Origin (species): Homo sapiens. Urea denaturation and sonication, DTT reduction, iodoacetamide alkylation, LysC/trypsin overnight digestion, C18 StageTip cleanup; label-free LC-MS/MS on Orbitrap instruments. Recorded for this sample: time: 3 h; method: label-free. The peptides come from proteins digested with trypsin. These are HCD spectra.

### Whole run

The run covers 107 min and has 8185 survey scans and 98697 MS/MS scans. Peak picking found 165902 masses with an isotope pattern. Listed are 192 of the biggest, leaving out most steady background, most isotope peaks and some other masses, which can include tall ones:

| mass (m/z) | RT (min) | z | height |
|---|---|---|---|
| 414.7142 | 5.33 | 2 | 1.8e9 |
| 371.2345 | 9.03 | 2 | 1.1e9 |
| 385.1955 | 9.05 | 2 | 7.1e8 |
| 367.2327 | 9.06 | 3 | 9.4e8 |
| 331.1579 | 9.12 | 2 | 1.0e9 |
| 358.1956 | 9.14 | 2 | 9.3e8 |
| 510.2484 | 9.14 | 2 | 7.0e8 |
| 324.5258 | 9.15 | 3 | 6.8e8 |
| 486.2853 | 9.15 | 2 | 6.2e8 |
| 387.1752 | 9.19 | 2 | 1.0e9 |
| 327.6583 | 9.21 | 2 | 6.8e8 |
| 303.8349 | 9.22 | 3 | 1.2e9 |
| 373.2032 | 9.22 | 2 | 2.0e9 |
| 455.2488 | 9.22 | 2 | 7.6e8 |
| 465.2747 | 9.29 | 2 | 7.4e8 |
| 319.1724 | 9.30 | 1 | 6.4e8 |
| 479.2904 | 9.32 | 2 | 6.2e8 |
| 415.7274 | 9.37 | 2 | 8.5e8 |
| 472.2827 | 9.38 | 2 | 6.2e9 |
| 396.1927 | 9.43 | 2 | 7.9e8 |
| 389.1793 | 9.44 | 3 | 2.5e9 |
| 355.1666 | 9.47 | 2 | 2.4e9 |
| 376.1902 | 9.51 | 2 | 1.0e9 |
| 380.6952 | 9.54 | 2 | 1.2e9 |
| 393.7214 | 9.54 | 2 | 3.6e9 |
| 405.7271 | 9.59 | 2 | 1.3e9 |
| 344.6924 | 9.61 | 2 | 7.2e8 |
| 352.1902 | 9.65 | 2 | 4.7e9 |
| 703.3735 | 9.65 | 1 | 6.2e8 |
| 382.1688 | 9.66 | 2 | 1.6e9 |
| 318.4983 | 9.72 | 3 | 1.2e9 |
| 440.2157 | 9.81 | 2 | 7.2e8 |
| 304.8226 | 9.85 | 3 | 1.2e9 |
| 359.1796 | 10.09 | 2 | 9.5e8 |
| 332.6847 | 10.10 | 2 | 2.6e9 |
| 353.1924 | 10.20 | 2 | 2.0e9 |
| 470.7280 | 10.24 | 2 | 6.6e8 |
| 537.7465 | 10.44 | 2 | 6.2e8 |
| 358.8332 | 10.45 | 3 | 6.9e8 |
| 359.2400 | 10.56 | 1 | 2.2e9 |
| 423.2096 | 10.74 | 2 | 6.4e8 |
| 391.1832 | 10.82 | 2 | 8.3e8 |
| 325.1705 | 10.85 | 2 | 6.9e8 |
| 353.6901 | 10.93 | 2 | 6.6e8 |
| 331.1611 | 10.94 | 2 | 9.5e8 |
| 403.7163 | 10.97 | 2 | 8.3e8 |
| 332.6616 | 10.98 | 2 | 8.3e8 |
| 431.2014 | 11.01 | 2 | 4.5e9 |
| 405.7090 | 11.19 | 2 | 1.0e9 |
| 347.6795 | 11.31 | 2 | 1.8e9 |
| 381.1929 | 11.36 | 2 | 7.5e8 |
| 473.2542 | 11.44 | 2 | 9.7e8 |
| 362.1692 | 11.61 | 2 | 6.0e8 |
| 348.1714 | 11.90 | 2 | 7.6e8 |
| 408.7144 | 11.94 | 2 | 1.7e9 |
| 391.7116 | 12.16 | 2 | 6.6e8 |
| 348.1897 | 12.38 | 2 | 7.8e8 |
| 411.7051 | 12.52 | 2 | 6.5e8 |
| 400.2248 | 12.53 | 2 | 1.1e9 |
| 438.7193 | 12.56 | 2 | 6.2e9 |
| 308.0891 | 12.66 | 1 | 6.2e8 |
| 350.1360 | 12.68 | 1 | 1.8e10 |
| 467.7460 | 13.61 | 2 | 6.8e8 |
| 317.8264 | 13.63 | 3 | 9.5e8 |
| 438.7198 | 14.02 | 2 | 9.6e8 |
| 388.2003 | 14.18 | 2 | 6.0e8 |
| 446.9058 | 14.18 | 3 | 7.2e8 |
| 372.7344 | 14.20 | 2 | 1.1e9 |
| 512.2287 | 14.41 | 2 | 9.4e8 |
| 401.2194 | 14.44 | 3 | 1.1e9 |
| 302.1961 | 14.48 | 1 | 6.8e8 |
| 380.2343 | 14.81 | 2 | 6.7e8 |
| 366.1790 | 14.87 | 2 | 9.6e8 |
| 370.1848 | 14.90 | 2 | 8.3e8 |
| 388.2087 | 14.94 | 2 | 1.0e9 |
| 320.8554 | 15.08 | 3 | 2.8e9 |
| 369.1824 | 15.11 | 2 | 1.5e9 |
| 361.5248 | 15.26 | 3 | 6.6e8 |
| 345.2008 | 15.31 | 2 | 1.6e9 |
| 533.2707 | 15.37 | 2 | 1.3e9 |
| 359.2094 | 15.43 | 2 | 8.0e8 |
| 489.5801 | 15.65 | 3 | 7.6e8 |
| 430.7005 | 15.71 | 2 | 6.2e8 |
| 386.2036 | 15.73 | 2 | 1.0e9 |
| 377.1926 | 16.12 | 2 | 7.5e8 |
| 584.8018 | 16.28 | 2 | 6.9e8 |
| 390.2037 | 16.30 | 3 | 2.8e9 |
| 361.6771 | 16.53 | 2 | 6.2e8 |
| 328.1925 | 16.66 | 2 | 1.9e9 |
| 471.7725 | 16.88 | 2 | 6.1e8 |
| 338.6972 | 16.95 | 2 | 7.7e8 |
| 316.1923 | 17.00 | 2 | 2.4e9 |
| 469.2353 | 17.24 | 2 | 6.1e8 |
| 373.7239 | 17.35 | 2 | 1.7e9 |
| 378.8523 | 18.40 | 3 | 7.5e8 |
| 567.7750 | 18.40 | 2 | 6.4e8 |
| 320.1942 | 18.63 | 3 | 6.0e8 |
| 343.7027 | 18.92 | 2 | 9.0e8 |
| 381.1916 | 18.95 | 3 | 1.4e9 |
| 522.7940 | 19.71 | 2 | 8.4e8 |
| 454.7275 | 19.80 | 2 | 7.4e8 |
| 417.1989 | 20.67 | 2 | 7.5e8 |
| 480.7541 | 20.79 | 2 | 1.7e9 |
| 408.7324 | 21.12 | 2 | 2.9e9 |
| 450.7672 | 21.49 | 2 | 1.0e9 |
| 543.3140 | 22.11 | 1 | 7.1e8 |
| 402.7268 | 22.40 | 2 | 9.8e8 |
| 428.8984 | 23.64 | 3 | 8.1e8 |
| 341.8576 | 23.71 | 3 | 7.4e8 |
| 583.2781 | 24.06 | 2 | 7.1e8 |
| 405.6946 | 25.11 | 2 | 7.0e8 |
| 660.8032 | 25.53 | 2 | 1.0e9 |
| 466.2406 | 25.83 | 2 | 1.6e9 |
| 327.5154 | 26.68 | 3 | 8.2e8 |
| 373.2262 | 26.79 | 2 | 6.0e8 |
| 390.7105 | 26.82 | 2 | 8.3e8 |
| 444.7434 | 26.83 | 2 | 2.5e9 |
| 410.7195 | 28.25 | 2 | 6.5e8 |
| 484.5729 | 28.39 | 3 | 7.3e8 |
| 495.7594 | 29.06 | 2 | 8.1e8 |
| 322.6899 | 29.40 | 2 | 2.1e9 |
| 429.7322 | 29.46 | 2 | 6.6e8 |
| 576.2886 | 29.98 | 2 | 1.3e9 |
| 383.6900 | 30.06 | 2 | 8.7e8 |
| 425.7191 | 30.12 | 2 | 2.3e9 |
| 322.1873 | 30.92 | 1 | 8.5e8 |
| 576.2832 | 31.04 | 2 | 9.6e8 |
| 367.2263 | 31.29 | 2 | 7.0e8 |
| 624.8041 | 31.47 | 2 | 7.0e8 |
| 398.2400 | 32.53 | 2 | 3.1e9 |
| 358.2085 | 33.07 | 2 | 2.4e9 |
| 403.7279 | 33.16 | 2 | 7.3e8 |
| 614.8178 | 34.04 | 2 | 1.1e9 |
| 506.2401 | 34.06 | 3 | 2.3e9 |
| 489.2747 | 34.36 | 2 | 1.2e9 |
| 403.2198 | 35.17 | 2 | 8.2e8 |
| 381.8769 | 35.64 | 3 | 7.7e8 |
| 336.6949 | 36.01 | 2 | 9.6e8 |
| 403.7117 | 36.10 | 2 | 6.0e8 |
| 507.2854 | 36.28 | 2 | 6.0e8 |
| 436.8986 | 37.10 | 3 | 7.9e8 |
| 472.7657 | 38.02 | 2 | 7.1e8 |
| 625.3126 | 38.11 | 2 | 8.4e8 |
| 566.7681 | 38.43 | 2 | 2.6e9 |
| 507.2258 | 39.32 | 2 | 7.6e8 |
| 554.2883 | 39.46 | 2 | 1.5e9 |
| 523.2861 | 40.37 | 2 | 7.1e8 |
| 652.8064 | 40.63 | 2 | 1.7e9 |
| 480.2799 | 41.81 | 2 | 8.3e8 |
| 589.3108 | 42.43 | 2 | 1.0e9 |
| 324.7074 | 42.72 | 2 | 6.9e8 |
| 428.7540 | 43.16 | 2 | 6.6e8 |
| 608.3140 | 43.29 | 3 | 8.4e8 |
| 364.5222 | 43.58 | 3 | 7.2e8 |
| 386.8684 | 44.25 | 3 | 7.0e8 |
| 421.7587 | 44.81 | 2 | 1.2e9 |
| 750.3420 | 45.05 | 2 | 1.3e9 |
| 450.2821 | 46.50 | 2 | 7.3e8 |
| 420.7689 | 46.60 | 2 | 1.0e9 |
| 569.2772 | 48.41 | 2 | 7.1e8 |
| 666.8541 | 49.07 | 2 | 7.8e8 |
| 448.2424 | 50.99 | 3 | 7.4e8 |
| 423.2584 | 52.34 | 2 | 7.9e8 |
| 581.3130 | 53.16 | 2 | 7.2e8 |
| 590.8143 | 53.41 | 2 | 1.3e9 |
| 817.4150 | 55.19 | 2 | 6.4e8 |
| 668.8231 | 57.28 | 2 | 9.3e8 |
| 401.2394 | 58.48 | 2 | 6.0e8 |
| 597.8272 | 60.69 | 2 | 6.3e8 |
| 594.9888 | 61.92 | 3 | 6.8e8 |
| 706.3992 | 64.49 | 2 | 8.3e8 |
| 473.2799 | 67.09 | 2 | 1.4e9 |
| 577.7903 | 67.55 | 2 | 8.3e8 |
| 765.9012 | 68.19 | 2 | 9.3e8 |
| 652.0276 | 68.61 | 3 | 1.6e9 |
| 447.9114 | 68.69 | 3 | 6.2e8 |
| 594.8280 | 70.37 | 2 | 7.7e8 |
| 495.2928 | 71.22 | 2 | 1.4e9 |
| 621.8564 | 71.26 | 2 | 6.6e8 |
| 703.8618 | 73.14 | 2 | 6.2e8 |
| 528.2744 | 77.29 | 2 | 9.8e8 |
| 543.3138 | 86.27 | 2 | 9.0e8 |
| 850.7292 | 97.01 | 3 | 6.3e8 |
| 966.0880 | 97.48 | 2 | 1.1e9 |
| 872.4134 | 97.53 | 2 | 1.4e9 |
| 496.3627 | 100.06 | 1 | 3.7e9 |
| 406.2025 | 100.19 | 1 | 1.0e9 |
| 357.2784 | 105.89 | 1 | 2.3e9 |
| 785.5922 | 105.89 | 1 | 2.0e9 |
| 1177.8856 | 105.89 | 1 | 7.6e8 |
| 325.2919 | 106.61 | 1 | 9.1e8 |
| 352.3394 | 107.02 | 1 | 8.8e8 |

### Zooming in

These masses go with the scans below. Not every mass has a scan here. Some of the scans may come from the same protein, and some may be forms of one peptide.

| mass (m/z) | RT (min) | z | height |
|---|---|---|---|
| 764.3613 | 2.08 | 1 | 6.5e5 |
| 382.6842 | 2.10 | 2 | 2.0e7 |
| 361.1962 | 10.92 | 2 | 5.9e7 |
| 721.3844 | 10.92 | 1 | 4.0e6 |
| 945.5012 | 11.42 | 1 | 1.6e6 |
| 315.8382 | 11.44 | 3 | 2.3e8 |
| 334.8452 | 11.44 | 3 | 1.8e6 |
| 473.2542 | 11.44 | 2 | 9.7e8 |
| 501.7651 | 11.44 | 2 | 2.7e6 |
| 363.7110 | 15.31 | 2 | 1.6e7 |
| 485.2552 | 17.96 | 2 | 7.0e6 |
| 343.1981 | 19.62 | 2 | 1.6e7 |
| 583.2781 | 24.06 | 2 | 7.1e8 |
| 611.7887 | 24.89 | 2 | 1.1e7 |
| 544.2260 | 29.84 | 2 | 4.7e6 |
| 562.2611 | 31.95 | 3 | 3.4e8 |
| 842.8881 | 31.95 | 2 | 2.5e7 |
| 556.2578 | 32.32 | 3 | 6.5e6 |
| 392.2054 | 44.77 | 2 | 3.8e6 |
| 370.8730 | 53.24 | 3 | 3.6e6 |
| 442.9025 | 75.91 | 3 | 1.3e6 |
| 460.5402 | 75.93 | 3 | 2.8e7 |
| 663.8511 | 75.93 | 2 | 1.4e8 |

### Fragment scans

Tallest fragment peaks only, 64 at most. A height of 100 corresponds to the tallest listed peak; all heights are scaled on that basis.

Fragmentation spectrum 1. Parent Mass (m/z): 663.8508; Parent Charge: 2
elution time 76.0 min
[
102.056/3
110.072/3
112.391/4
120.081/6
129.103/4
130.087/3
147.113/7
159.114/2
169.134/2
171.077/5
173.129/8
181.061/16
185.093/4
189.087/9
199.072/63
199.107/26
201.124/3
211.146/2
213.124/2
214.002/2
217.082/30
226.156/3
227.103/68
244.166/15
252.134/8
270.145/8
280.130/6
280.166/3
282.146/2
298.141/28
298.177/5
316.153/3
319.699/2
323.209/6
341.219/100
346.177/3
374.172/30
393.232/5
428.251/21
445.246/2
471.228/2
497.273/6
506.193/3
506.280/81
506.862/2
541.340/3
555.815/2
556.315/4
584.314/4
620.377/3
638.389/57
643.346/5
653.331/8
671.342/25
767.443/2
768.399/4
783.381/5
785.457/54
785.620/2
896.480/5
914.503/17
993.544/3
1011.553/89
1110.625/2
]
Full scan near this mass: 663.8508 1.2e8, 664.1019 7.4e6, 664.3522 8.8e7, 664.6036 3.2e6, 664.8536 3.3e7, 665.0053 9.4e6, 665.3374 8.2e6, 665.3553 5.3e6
Interpretation: ESVPEFPLSPPK (0.99)
Source protein: Stathmin (STMN1, P16949)
Ions assigned: 147.113 y1, 244.166 y2, 341.219 y3, 428.251 y4, 541.340 y5, 638.389 y6, 319.699 y6^2+, 785.457 y7, 393.232 y7^2+, 914.503 y8, 1011.553 y9, 506.280 y9^2+, 1110.625 y10, 555.815 y10^2+, 217.082 b2, 316.153 b3, 129.103 y1-18, 130.087 y1-17, 226.156 y2-18, 323.209 y3-18, 620.377 y6-18, 767.443 y7-18, 993.544 y9-18, 497.273 y9-18^2+, 199.072 b2-18, 298.141 b3-18, 102.056 a1, 189.087 a2, 173.129 int LS-28, 185.093 int SP, 199.107 int PE-28, 201.124 int LS, 211.146 int PL, 227.103 int PE, 280.166 int PLS-18, 282.146 int SPP, 298.177 int PLS, 374.172 int PEF, 445.246 int FPLS, 471.228 int PEFP, 671.342 int PEFPLS, 120.081 immonium F

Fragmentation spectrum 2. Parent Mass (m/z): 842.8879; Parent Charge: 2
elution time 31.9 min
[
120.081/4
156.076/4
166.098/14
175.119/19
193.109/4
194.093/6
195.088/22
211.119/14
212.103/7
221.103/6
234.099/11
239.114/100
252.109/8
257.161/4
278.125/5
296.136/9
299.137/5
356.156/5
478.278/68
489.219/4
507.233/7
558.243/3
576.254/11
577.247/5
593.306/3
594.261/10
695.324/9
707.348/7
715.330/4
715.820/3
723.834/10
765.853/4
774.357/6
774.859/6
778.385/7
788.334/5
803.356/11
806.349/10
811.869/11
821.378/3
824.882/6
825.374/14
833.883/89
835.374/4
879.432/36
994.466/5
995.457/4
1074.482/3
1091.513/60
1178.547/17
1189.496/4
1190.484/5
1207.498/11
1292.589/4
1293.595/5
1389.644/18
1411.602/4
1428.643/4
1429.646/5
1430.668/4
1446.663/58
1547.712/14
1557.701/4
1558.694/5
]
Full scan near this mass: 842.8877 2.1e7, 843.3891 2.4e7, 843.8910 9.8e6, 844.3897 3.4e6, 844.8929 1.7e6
Interpretation: HTGPNSPDTANDGFVR (0.99)
Source protein: Heterogeneous nuclear ribonucleoprotein H (HNRNPH1, P31943) (or a close relative)
Ions assigned: 175.119 y1, 478.278 y4, 593.306 y5, 707.348 y6, 778.385 y7, 879.432 y8, 994.466 y9, 1091.513 y10, 1178.547 y11, 1292.589 y12, 1389.644 y13, 695.324 y13^2+, 1446.663 y14, 723.834 y14^2+, 1547.712 y15, 774.357 y15^2+, 239.114 b2, 296.136 b3, 507.233 b5, 594.261 b6, 806.349 b8, 1207.498 b12, 1411.602 b14, 257.161 y2-17, 1074.482 y10-17, 1428.643 y14-18, 1429.646 y14-17, 765.853 y15-17^2+, 221.103 b2-18, 278.125 b3-18, 489.219 b5-18, 576.254 b6-18, 788.334 b8-18, 1189.496 b12-18, 1190.484 b12-17, 211.119 a2, 833.883 p-18^2+, 212.103 int PN, 299.137 int PNS, 356.156 int GPNS, 120.081 immonium F, 774.859 y15^2+ isotope, 1293.595 y12 isotope

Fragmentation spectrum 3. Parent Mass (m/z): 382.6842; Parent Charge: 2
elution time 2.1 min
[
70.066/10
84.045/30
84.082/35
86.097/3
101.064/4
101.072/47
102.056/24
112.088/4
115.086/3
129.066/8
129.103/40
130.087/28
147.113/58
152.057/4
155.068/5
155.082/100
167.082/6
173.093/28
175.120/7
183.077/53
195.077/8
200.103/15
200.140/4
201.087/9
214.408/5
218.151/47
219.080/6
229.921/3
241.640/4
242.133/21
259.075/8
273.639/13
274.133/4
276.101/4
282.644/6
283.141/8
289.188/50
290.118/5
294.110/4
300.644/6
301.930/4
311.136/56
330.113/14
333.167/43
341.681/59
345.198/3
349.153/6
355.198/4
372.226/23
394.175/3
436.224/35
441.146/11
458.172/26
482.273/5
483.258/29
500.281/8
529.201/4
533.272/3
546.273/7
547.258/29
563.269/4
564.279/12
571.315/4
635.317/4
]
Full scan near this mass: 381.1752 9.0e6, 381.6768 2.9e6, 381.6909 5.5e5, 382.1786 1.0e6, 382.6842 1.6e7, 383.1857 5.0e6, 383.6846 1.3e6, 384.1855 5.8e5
Interpretation: EAQM[Oxidation]AAK (0.99)
Source protein: Stathmin (STMN1, P16949)
Ions assigned: 147.113 y1, 218.151 y2, 289.188 y3, 436.224 y4, 564.279 y5, 282.644 y5^2+, 635.317 y6, 201.087 b2, 129.103 y1-18, 130.087 y1-17, 200.140 y2-18, 372.226 y4-64, 500.281 y5-64, 547.258 y5-17, 274.133 y5-17^2+, 183.077 b2-18, 311.136 b3-18, 458.172 b4-18, 102.056 a1, 173.093 a2, 200.103 int AQ, 219.080 int M[Oxidation]A, 276.101 int QM[Oxidation], 290.118 int M[Oxidation]AA, 84.045 immonium E-18, 84.082 immonium K-17, 101.072 immonium Q

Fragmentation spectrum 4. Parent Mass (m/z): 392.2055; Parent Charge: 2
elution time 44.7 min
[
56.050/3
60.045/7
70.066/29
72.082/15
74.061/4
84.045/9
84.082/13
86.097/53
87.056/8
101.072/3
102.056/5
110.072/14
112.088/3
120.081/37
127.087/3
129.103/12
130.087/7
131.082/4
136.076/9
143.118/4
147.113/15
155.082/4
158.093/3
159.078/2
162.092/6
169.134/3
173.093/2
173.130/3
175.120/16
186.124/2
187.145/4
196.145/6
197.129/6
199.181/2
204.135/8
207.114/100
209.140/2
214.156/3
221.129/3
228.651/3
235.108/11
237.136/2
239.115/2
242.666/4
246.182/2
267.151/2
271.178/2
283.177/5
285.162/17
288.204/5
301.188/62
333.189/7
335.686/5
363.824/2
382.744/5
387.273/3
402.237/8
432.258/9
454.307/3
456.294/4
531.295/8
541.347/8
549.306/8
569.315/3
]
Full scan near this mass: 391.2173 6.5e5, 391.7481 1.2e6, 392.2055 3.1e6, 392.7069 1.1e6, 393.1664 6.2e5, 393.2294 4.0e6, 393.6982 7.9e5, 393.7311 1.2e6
Interpretation: SFFTPGK (0.98)
Source protein: Sister chromatid cohesion protein PDS5 homolog B (PDS5B, Q9NTI5)
Ions assigned: 147.113 y1, 204.135 y2, 301.188 y3, 402.237 y4, 549.306 y5, 235.108 b2, 129.103 y1-18, 130.087 y1-17, 186.124 y2-18, 283.177 y3-18, 531.295 y5-18, 60.045 a1, 207.114 a2, 127.087 int PG-28, 155.082 int PG, 70.066 immonium P, 74.061 immonium T, 84.082 immonium K-17, 120.081 immonium F

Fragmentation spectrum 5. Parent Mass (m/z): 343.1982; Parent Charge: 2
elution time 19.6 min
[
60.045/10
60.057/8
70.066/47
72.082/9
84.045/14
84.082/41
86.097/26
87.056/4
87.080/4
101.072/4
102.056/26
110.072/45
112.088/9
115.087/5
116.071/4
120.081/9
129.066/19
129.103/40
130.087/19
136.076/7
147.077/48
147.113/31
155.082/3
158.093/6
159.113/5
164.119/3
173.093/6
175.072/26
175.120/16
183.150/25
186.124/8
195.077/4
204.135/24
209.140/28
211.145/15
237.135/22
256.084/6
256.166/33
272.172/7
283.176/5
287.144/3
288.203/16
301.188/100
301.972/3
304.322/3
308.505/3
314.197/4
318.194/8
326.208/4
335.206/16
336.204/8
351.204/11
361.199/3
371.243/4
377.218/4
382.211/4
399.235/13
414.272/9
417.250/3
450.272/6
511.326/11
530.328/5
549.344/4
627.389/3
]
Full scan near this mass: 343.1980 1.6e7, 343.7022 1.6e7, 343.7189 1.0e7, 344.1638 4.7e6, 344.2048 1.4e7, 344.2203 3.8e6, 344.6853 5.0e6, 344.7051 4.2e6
Interpretation: SSPLPGK (0.98)
Source protein: Sister chromatid cohesion protein PDS5 homolog B (PDS5B, Q9NTI5) (or a close relative)
Ions assigned: 147.113 y1, 204.135 y2, 301.188 y3, 414.272 y4, 511.326 y5, 256.166 y5^2+, 175.072 b2, 129.103 y1-18, 130.087 y1-17, 186.124 y2-18, 283.176 y3-18, 60.045 a1, 147.077 a2, 155.082 int PG, 183.150 int PL-28, 211.145 int PL, 70.066 immonium P, 84.082 immonium K-17, 86.097 immonium L/I

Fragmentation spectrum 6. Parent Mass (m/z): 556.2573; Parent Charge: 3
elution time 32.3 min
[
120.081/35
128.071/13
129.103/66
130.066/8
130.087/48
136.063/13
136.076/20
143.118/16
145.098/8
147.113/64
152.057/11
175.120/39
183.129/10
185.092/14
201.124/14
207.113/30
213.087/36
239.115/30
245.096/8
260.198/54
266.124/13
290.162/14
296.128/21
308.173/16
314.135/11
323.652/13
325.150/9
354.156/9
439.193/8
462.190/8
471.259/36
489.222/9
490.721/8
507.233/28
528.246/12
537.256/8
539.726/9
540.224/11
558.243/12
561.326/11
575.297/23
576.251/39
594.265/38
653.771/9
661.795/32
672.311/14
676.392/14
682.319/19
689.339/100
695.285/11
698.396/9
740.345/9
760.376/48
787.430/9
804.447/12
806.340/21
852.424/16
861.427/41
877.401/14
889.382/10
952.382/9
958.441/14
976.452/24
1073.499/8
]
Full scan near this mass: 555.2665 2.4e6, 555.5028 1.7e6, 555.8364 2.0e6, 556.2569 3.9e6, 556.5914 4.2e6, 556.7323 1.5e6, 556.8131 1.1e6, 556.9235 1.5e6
Against scan 2, the neutral mass is about 18.01 Da lighter. The peaks in common include that scan's b2, b5, b6, b8 and y1. Shifted by that mass: that scan's y5 to 575.297, y6 to 689.339, y7 to 760.376, y8 to 861.427, y9 to 976.452.
Interpretation: HTGPNSPDTAND[Dehydrated]GFVR (0.85)
Source protein: Heterogeneous nuclear ribonucleoprotein H (HNRNPH1, P31943) (or a close relative)
Ions assigned: 175.120 y1, 575.297 y5, 689.339 y6, 760.376 y7, 861.427 y8, 976.452 y9, 1073.499 y10, 537.256 y10^2+, 239.115 b2, 507.233 b5, 594.265 b6, 806.340 b8, 672.311 y6-17, 958.441 y9-18, 528.246 y10-18^2+, 489.222 b5-18, 576.251 b6-18, 889.382 b9-18, 185.092 int SP, 213.087 int PD, 314.135 int PDT, 120.081 immonium F

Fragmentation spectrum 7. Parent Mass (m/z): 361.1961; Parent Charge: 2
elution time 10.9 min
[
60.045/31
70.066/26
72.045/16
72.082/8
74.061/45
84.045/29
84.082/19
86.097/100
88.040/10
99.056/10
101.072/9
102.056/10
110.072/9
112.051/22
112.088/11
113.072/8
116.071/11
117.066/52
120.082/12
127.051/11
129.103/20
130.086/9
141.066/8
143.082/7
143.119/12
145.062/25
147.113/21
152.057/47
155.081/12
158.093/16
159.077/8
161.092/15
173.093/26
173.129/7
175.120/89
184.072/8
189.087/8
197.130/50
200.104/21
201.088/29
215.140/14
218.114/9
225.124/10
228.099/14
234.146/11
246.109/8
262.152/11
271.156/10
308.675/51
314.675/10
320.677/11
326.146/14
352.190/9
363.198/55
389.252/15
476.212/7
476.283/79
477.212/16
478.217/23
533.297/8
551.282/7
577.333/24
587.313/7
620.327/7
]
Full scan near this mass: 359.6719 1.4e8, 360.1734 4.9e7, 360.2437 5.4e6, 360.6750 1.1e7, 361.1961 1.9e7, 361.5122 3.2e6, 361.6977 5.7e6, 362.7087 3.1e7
Interpretation: SGTSTLR (0.85)
Source protein: Sister chromatid cohesion protein PDS5 homolog B (PDS5B, Q9NTI5) (or a close relative)
Ions assigned: 175.120 y1, 389.252 y3, 476.283 y4, 577.333 y5, 145.062 b2, 246.109 b3, 158.093 y1-17, 308.675 y6-18^2+, 127.051 b2-18, 228.099 b3-18, 60.045 a1, 117.066 a2, 218.114 a3, 352.190 p-18^2+, 141.066 int GT-18, 159.077 int GT, 161.092 int TS-28, 189.087 int TS, 197.130 int TL-18, 215.140 int TL, 74.061 immonium T, 86.097 immonium L/I, 112.088 immonium R-17

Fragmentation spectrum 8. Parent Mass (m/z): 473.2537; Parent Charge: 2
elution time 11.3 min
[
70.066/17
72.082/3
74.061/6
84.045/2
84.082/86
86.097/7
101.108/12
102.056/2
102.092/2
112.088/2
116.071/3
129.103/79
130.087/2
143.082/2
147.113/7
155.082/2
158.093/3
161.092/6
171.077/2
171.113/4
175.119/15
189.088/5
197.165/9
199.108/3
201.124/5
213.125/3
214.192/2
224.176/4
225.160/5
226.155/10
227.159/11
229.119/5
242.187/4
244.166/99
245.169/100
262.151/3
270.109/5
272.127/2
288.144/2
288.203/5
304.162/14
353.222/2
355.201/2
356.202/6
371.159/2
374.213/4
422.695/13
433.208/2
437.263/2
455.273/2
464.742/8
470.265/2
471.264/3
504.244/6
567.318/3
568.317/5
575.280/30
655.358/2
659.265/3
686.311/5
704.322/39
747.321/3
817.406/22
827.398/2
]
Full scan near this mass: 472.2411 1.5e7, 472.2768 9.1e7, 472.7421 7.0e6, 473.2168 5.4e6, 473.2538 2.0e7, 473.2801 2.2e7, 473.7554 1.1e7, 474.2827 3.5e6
Interpretation: KLEAAEER (0.99)
Source protein: Stathmin (STMN1, P16949) (or a close relative)
Ions assigned: 175.119 y1, 304.162 y2, 433.208 y3, 504.244 y4, 575.280 y5, 288.144 y5^2+, 704.322 y6, 817.406 y7, 242.187 b2, 158.093 y1-17, 686.311 y6-18, 224.176 b2-18, 225.160 b2-17, 353.222 b3-18, 213.125 b4-17^2+, 101.108 a1, 214.192 a2, 464.742 p-17^2+, 272.127 int EAA, 84.045 immonium E-18, 84.082 immonium K-17, 86.097 immonium L/I, 102.056 immonium E, 112.088 immonium R-17

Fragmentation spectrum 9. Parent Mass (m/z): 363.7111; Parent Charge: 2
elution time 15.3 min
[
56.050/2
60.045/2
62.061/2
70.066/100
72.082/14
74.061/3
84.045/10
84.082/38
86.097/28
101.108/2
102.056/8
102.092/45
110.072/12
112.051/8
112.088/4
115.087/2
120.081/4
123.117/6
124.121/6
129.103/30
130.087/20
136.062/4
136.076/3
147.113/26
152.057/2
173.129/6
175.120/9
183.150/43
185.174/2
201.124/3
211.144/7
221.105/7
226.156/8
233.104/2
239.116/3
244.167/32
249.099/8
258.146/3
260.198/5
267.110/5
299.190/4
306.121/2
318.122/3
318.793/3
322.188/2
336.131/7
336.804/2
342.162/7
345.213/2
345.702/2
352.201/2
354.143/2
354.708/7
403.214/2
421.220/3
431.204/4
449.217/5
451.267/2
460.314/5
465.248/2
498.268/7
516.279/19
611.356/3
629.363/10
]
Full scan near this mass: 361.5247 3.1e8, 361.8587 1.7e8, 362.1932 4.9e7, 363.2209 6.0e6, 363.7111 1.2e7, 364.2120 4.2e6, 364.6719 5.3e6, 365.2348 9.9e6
Interpretation: PLGGGTPK (0.98)
Source protein: Sister chromatid cohesion protein PDS5 homolog B (PDS5B, Q9NTI5)
Ions assigned: 147.113 y1, 244.167 y2, 345.213 y3, 516.279 y6, 629.363 y7, 211.144 b2, 129.103 y1-18, 130.087 y1-17, 226.156 y2-18, 498.268 y6-18, 611.356 y7-18, 465.248 b6-18, 183.150 a2, 354.708 p-18^2+, 70.066 immonium P, 74.061 immonium T, 84.082 immonium K-17, 86.097 immonium L/I, 101.108 immonium K

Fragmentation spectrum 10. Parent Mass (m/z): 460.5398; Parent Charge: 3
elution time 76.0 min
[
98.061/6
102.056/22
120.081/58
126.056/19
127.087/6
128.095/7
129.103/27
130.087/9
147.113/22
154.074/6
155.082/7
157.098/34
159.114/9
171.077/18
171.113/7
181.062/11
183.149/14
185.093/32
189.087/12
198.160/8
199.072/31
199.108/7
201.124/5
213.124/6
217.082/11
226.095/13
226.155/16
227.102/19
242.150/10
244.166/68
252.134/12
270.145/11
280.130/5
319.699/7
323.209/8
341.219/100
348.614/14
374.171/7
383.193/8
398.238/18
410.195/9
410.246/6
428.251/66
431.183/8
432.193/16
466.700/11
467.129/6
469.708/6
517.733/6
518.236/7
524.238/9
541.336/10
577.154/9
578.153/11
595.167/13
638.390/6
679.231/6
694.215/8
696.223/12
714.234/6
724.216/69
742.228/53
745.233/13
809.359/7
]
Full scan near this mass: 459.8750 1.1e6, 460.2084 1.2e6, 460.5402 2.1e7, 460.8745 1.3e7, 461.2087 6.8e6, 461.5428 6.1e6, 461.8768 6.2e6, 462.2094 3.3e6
Against scan 1, this peptide measures about 52.91 Da heavier. Recurring here: scan 1's b2, y1, y2, y3, y4, y5, y6 and y6^2+.
Interpretation: ESVPEFPLSPPK with an iron(III) ion in place of three protons (+52.911 Da) (unlocalised) (0.90)
Source protein: Stathmin (STMN1, P16949)
Ions assigned: 147.113 y1, 244.166 y2, 341.219 y3, 171.113 y3^2+, 428.251 y4, 541.336 y5, 638.390 y6, 319.699 y6^2+, 217.082 b2, 742.228 b6, 129.103 y1-18, 130.087 y1-17, 226.155 y2-18, 323.209 y3-18, 199.072 b2-18, 577.154 b5-18, 724.216 b6-18, 102.056 a1, 189.087 a2, 714.234 a6, 157.098 int SP-28, 185.093 int SP, 201.124 int LS, 120.081 immonium F

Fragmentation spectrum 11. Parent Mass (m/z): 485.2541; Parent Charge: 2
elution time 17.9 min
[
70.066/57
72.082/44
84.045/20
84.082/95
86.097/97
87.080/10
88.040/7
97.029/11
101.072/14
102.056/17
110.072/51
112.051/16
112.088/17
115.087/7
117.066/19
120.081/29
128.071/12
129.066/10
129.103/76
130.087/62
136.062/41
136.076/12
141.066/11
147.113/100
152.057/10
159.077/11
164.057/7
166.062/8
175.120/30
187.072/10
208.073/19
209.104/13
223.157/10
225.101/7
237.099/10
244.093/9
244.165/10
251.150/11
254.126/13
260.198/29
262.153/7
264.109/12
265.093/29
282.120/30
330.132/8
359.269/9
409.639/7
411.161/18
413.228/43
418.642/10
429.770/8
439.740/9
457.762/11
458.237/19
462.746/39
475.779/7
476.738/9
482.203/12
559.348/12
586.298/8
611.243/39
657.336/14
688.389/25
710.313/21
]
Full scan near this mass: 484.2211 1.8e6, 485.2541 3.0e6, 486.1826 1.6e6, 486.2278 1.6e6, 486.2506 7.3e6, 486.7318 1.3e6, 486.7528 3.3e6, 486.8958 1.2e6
Interpretation: [Carbamidomethyl]-SHEAEVLK (0.70); alternatively SH[Carbamidomethyl]EAEVLK (0.05)
Source protein: Stathmin (STMN1, P16949), if the peptide is right
Ions assigned for the first candidate: 147.113 y1, 260.198 y2, 359.269 y3, 559.348 y5, 688.389 y6, 413.228 y7^2+, 282.120 b2, 411.161 b3, 482.203 b4, 611.243 b5, 710.313 b6, 129.103 y1-18, 130.087 y1-17, 264.109 b2-18, 117.066 a1, 254.126 a2, 476.738 p-17^2+, 330.132 int EAE, 72.082 immonium V, 84.045 immonium E-18, 84.082 immonium K-17, 86.097 immonium L/I, 102.056 immonium E, 110.072 immonium H

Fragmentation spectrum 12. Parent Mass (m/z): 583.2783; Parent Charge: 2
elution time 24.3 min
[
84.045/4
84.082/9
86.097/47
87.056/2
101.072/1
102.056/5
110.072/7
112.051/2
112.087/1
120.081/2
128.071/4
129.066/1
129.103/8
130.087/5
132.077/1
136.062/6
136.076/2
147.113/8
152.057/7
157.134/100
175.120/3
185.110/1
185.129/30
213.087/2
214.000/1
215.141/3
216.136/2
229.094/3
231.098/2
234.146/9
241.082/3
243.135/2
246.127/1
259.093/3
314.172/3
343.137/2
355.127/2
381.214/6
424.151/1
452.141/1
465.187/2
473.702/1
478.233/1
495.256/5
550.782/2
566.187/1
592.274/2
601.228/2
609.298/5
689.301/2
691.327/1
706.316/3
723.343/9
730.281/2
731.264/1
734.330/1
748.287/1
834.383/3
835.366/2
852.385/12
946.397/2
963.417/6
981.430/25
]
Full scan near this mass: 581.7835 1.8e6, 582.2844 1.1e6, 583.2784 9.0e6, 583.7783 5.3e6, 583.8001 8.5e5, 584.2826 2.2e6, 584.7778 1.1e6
Interpretation: AIEENNNFSK (0.70); alternatively ALEENNNFSK (0.30)
Source protein: Stathmin (STMN1, P16949) (or a close relative)
Ions assigned for the first candidate: 147.113 y1, 234.146 y2, 381.214 y3, 495.256 y4, 609.298 y5, 723.343 y6, 852.385 y7, 981.430 y8, 185.129 b2, 314.172 b3, 129.103 y1-18, 130.087 y1-17, 216.136 y2-18, 478.233 y4-17, 592.274 y5-17, 706.316 y6-17, 834.383 y7-18, 835.366 y7-17, 963.417 y8-18, 157.134 a2, 215.141 int IE-28, 229.094 int NN, 231.098 int EE-28, 241.082 int EE-18, 243.135 int IE, 259.093 int EE, 343.137 int NNN, 84.045 immonium E-18, 84.082 immonium K-17, 86.097 immonium L/I, 87.056 immonium N, 102.056 immonium E, 120.081 immonium F

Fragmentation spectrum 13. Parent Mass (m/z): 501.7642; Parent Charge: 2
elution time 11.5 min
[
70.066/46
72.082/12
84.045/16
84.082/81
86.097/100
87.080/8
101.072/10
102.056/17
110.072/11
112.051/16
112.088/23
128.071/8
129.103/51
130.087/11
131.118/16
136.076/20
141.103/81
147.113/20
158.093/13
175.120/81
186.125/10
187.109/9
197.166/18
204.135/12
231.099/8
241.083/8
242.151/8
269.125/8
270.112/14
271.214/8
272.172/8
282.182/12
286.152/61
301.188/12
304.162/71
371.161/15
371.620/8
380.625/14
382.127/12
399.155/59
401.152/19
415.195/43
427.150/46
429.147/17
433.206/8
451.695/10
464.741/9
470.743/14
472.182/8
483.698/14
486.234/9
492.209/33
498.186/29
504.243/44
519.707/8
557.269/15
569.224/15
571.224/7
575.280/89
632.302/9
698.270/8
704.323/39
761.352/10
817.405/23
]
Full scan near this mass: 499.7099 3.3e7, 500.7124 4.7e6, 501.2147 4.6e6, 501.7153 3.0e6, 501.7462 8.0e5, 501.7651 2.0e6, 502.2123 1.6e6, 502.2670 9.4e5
Compared with scan 8, this peptide measures about 57.02 Da heavier. Recurring here: that scan's y1, y2, y3, y4, y5, y6 and y7.
Interpretation: [Carbamidomethyl]-KLEAAEER (0.90)
Source protein: Stathmin (STMN1, P16949) (or a close relative)
Ions assigned: 175.120 y1, 304.162 y2, 433.206 y3, 504.243 y4, 575.280 y5, 704.323 y6, 817.405 y7, 186.125 b1, 158.093 y1-17, 286.152 y2-18, 415.195 y3-18, 486.234 y4-18, 557.269 y5-18, 282.182 b2-17, 271.214 a2, 84.045 immonium E-18, 84.082 immonium K-17, 86.097 immonium L/I, 102.056 immonium E, 112.088 immonium R-17

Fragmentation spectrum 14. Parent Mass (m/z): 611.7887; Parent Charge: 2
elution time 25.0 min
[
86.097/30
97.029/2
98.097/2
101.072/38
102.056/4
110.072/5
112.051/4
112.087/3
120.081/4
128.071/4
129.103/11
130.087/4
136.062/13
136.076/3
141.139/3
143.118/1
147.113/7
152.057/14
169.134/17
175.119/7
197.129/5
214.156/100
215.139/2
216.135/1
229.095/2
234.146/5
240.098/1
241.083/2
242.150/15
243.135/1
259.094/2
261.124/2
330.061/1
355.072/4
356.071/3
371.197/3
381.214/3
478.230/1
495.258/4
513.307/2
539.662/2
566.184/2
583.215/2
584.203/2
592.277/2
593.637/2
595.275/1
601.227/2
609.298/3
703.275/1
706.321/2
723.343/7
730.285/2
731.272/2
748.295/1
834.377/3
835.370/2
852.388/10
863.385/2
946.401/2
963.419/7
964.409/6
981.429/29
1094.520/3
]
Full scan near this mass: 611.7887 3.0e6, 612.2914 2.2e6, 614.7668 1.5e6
Interpretation: [Carbamidomethyl]-AIEENNNFSK (0.75); alternatively [Carbamidomethyl]-ALEENNNFSK (0.10)
Source protein: Stathmin (STMN1, P16949) (or a close relative)
Ions assigned for the first candidate: 147.113 y1, 234.146 y2, 381.214 y3, 495.258 y4, 609.298 y5, 723.343 y6, 852.388 y7, 981.429 y8, 1094.520 y9, 242.150 b2, 371.197 b3, 129.103 y1-18, 130.087 y1-17, 216.135 y2-18, 478.230 y4-17, 592.277 y5-17, 706.321 y6-17, 834.377 y7-18, 835.370 y7-17, 963.419 y8-18, 964.409 y8-17, 101.072 a1, 214.156 a2, 215.139 int IE-28, 229.095 int NN, 241.083 int EE-18, 243.135 int IE, 259.094 int EE, 86.097 immonium L/I, 102.056 immonium E, 120.081 immonium F

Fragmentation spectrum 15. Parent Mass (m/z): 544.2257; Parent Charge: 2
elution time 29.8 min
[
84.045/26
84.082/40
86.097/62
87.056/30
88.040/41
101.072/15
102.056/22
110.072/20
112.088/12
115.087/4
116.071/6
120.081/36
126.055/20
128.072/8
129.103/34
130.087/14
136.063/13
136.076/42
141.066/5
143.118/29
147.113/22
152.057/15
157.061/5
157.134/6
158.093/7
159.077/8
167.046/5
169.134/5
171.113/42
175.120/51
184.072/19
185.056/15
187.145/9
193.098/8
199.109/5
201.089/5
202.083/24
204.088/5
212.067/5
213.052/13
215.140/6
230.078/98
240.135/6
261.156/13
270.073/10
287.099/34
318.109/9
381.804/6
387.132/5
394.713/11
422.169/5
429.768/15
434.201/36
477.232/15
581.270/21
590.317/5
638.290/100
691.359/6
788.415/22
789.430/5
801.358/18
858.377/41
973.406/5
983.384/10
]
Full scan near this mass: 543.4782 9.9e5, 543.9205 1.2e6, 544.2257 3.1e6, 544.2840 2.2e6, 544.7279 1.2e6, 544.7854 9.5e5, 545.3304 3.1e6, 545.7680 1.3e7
Interpretation: NDGYGFGSDR (0.99)
Source protein: Heterogeneous nuclear ribonucleoprotein H (HNRNPH1, P31943) (or a close relative)
Ions assigned: 175.120 y1, 434.201 y4, 581.270 y5, 638.290 y6, 801.358 y7, 858.377 y8, 973.406 y9, 230.078 b2, 287.099 b3, 158.093 y1-17, 212.067 b2-18, 213.052 b2-17, 270.073 b3-17, 87.056 a1, 202.083 a2, 88.040 immonium D, 112.088 immonium R-17, 120.081 immonium F, 136.076 immonium Y

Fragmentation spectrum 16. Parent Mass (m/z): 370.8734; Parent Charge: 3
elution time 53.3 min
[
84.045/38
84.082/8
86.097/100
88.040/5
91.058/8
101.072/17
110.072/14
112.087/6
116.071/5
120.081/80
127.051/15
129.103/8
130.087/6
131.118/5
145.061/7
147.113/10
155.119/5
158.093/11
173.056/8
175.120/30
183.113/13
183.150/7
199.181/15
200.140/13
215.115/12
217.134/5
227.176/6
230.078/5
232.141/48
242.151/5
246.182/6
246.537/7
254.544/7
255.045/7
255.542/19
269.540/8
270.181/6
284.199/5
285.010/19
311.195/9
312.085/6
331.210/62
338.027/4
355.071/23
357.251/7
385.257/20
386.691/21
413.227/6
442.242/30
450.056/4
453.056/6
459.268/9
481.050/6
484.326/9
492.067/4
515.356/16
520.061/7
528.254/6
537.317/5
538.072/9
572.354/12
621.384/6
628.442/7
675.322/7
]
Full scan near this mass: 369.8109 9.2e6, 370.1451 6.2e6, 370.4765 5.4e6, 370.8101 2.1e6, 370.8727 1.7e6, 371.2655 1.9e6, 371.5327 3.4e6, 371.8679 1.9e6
Interpretation: FNDIHVPIR (0.99)
Source protein: Sister chromatid cohesion protein PDS5 homolog B (PDS5B, Q9NTI5)
Ions assigned: 175.120 y1, 385.257 y3, 484.326 y4, 621.384 y5, 311.195 y5^2+, 158.093 y1-17, 86.097 immonium L/I, 88.040 immonium D, 110.072 immonium H, 112.087 immonium R-17, 120.081 immonium F

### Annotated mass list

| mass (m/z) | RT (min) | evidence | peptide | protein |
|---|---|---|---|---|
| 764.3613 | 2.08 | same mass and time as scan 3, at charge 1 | EAQM[Oxidation]AAK | STMN1 |
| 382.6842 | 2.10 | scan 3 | EAQM[Oxidation]AAK | STMN1 |
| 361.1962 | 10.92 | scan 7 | SGTSTLR | PDS5B (or a close relative) |
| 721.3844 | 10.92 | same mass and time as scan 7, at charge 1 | SGTSTLR | PDS5B (or a close relative) |
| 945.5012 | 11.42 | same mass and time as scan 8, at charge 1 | KLEAAEER | STMN1 (or a close relative) |
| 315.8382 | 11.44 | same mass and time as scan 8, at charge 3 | KLEAAEER | STMN1 (or a close relative) |
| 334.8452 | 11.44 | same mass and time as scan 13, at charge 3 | [Carbamidomethyl]-KLEAAEER | STMN1 (or a close relative) |
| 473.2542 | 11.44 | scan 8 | KLEAAEER | STMN1 (or a close relative) |
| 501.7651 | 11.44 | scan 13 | [Carbamidomethyl]-KLEAAEER | STMN1 (or a close relative) |
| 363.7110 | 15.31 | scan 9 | PLGGGTPK | PDS5B |
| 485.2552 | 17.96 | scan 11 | [Carbamidomethyl]-SHEAEVLK (uncertain) | STMN1, if the peptide is right |
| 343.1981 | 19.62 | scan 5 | SSPLPGK | PDS5B (or a close relative) |
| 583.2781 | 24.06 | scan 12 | AIEENNNFSK (I or L uncertain) | STMN1 (or a close relative) |
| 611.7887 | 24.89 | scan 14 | [Carbamidomethyl]-AIEENNNFSK (I or L uncertain) | STMN1 (or a close relative) |
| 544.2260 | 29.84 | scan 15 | NDGYGFGSDR | HNRNPH1 (or a close relative) |
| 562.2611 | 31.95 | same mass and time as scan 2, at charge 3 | HTGPNSPDTANDGFVR | HNRNPH1 (or a close relative) |
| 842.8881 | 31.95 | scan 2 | HTGPNSPDTANDGFVR | HNRNPH1 (or a close relative) |
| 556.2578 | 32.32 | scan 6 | HTGPNSPDTAND[Dehydrated]GFVR | HNRNPH1 (or a close relative) |
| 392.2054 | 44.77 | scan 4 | SFFTPGK | PDS5B |
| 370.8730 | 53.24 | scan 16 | FNDIHVPIR | PDS5B |
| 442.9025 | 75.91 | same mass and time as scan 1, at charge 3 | ESVPEFPLSPPK | STMN1 |
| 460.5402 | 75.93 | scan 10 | ESVPEFPLSPPK, carrying an iron(III) ion in place of three protons (+52.911 Da) at an undetermined site | STMN1 |
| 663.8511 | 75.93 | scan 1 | ESVPEFPLSPPK | STMN1 |

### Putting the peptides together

- Scans 1, 3, 8, 10, 12, 13 and 14: 4 peptides of Stathmin (STMN1, P16949). These scans cover residues 30-41, 53-60, 86-95 and 113-119 of its 149 residues. 2 of the peptides could also come from a close relative. Scan 11 may belong here too.
- Scans 2, 6 and 15: 2 peptides of Heterogeneous nuclear ribonucleoprotein H (HNRNPH1, P31943). These scans cover residues 99-114 and 250-259 of its 449 residues. Each could also come from a close relative.
- Scans 4, 5, 7, 9 and 16: 5 peptides of Sister chromatid cohesion protein PDS5 homolog B (PDS5B, Q9NTI5). These scans cover residues 322-330, 846-852, 1118-1124, 1190-1196 and 1296-1303 of its 1447 residues. 2 of the peptides could also come from a close relative.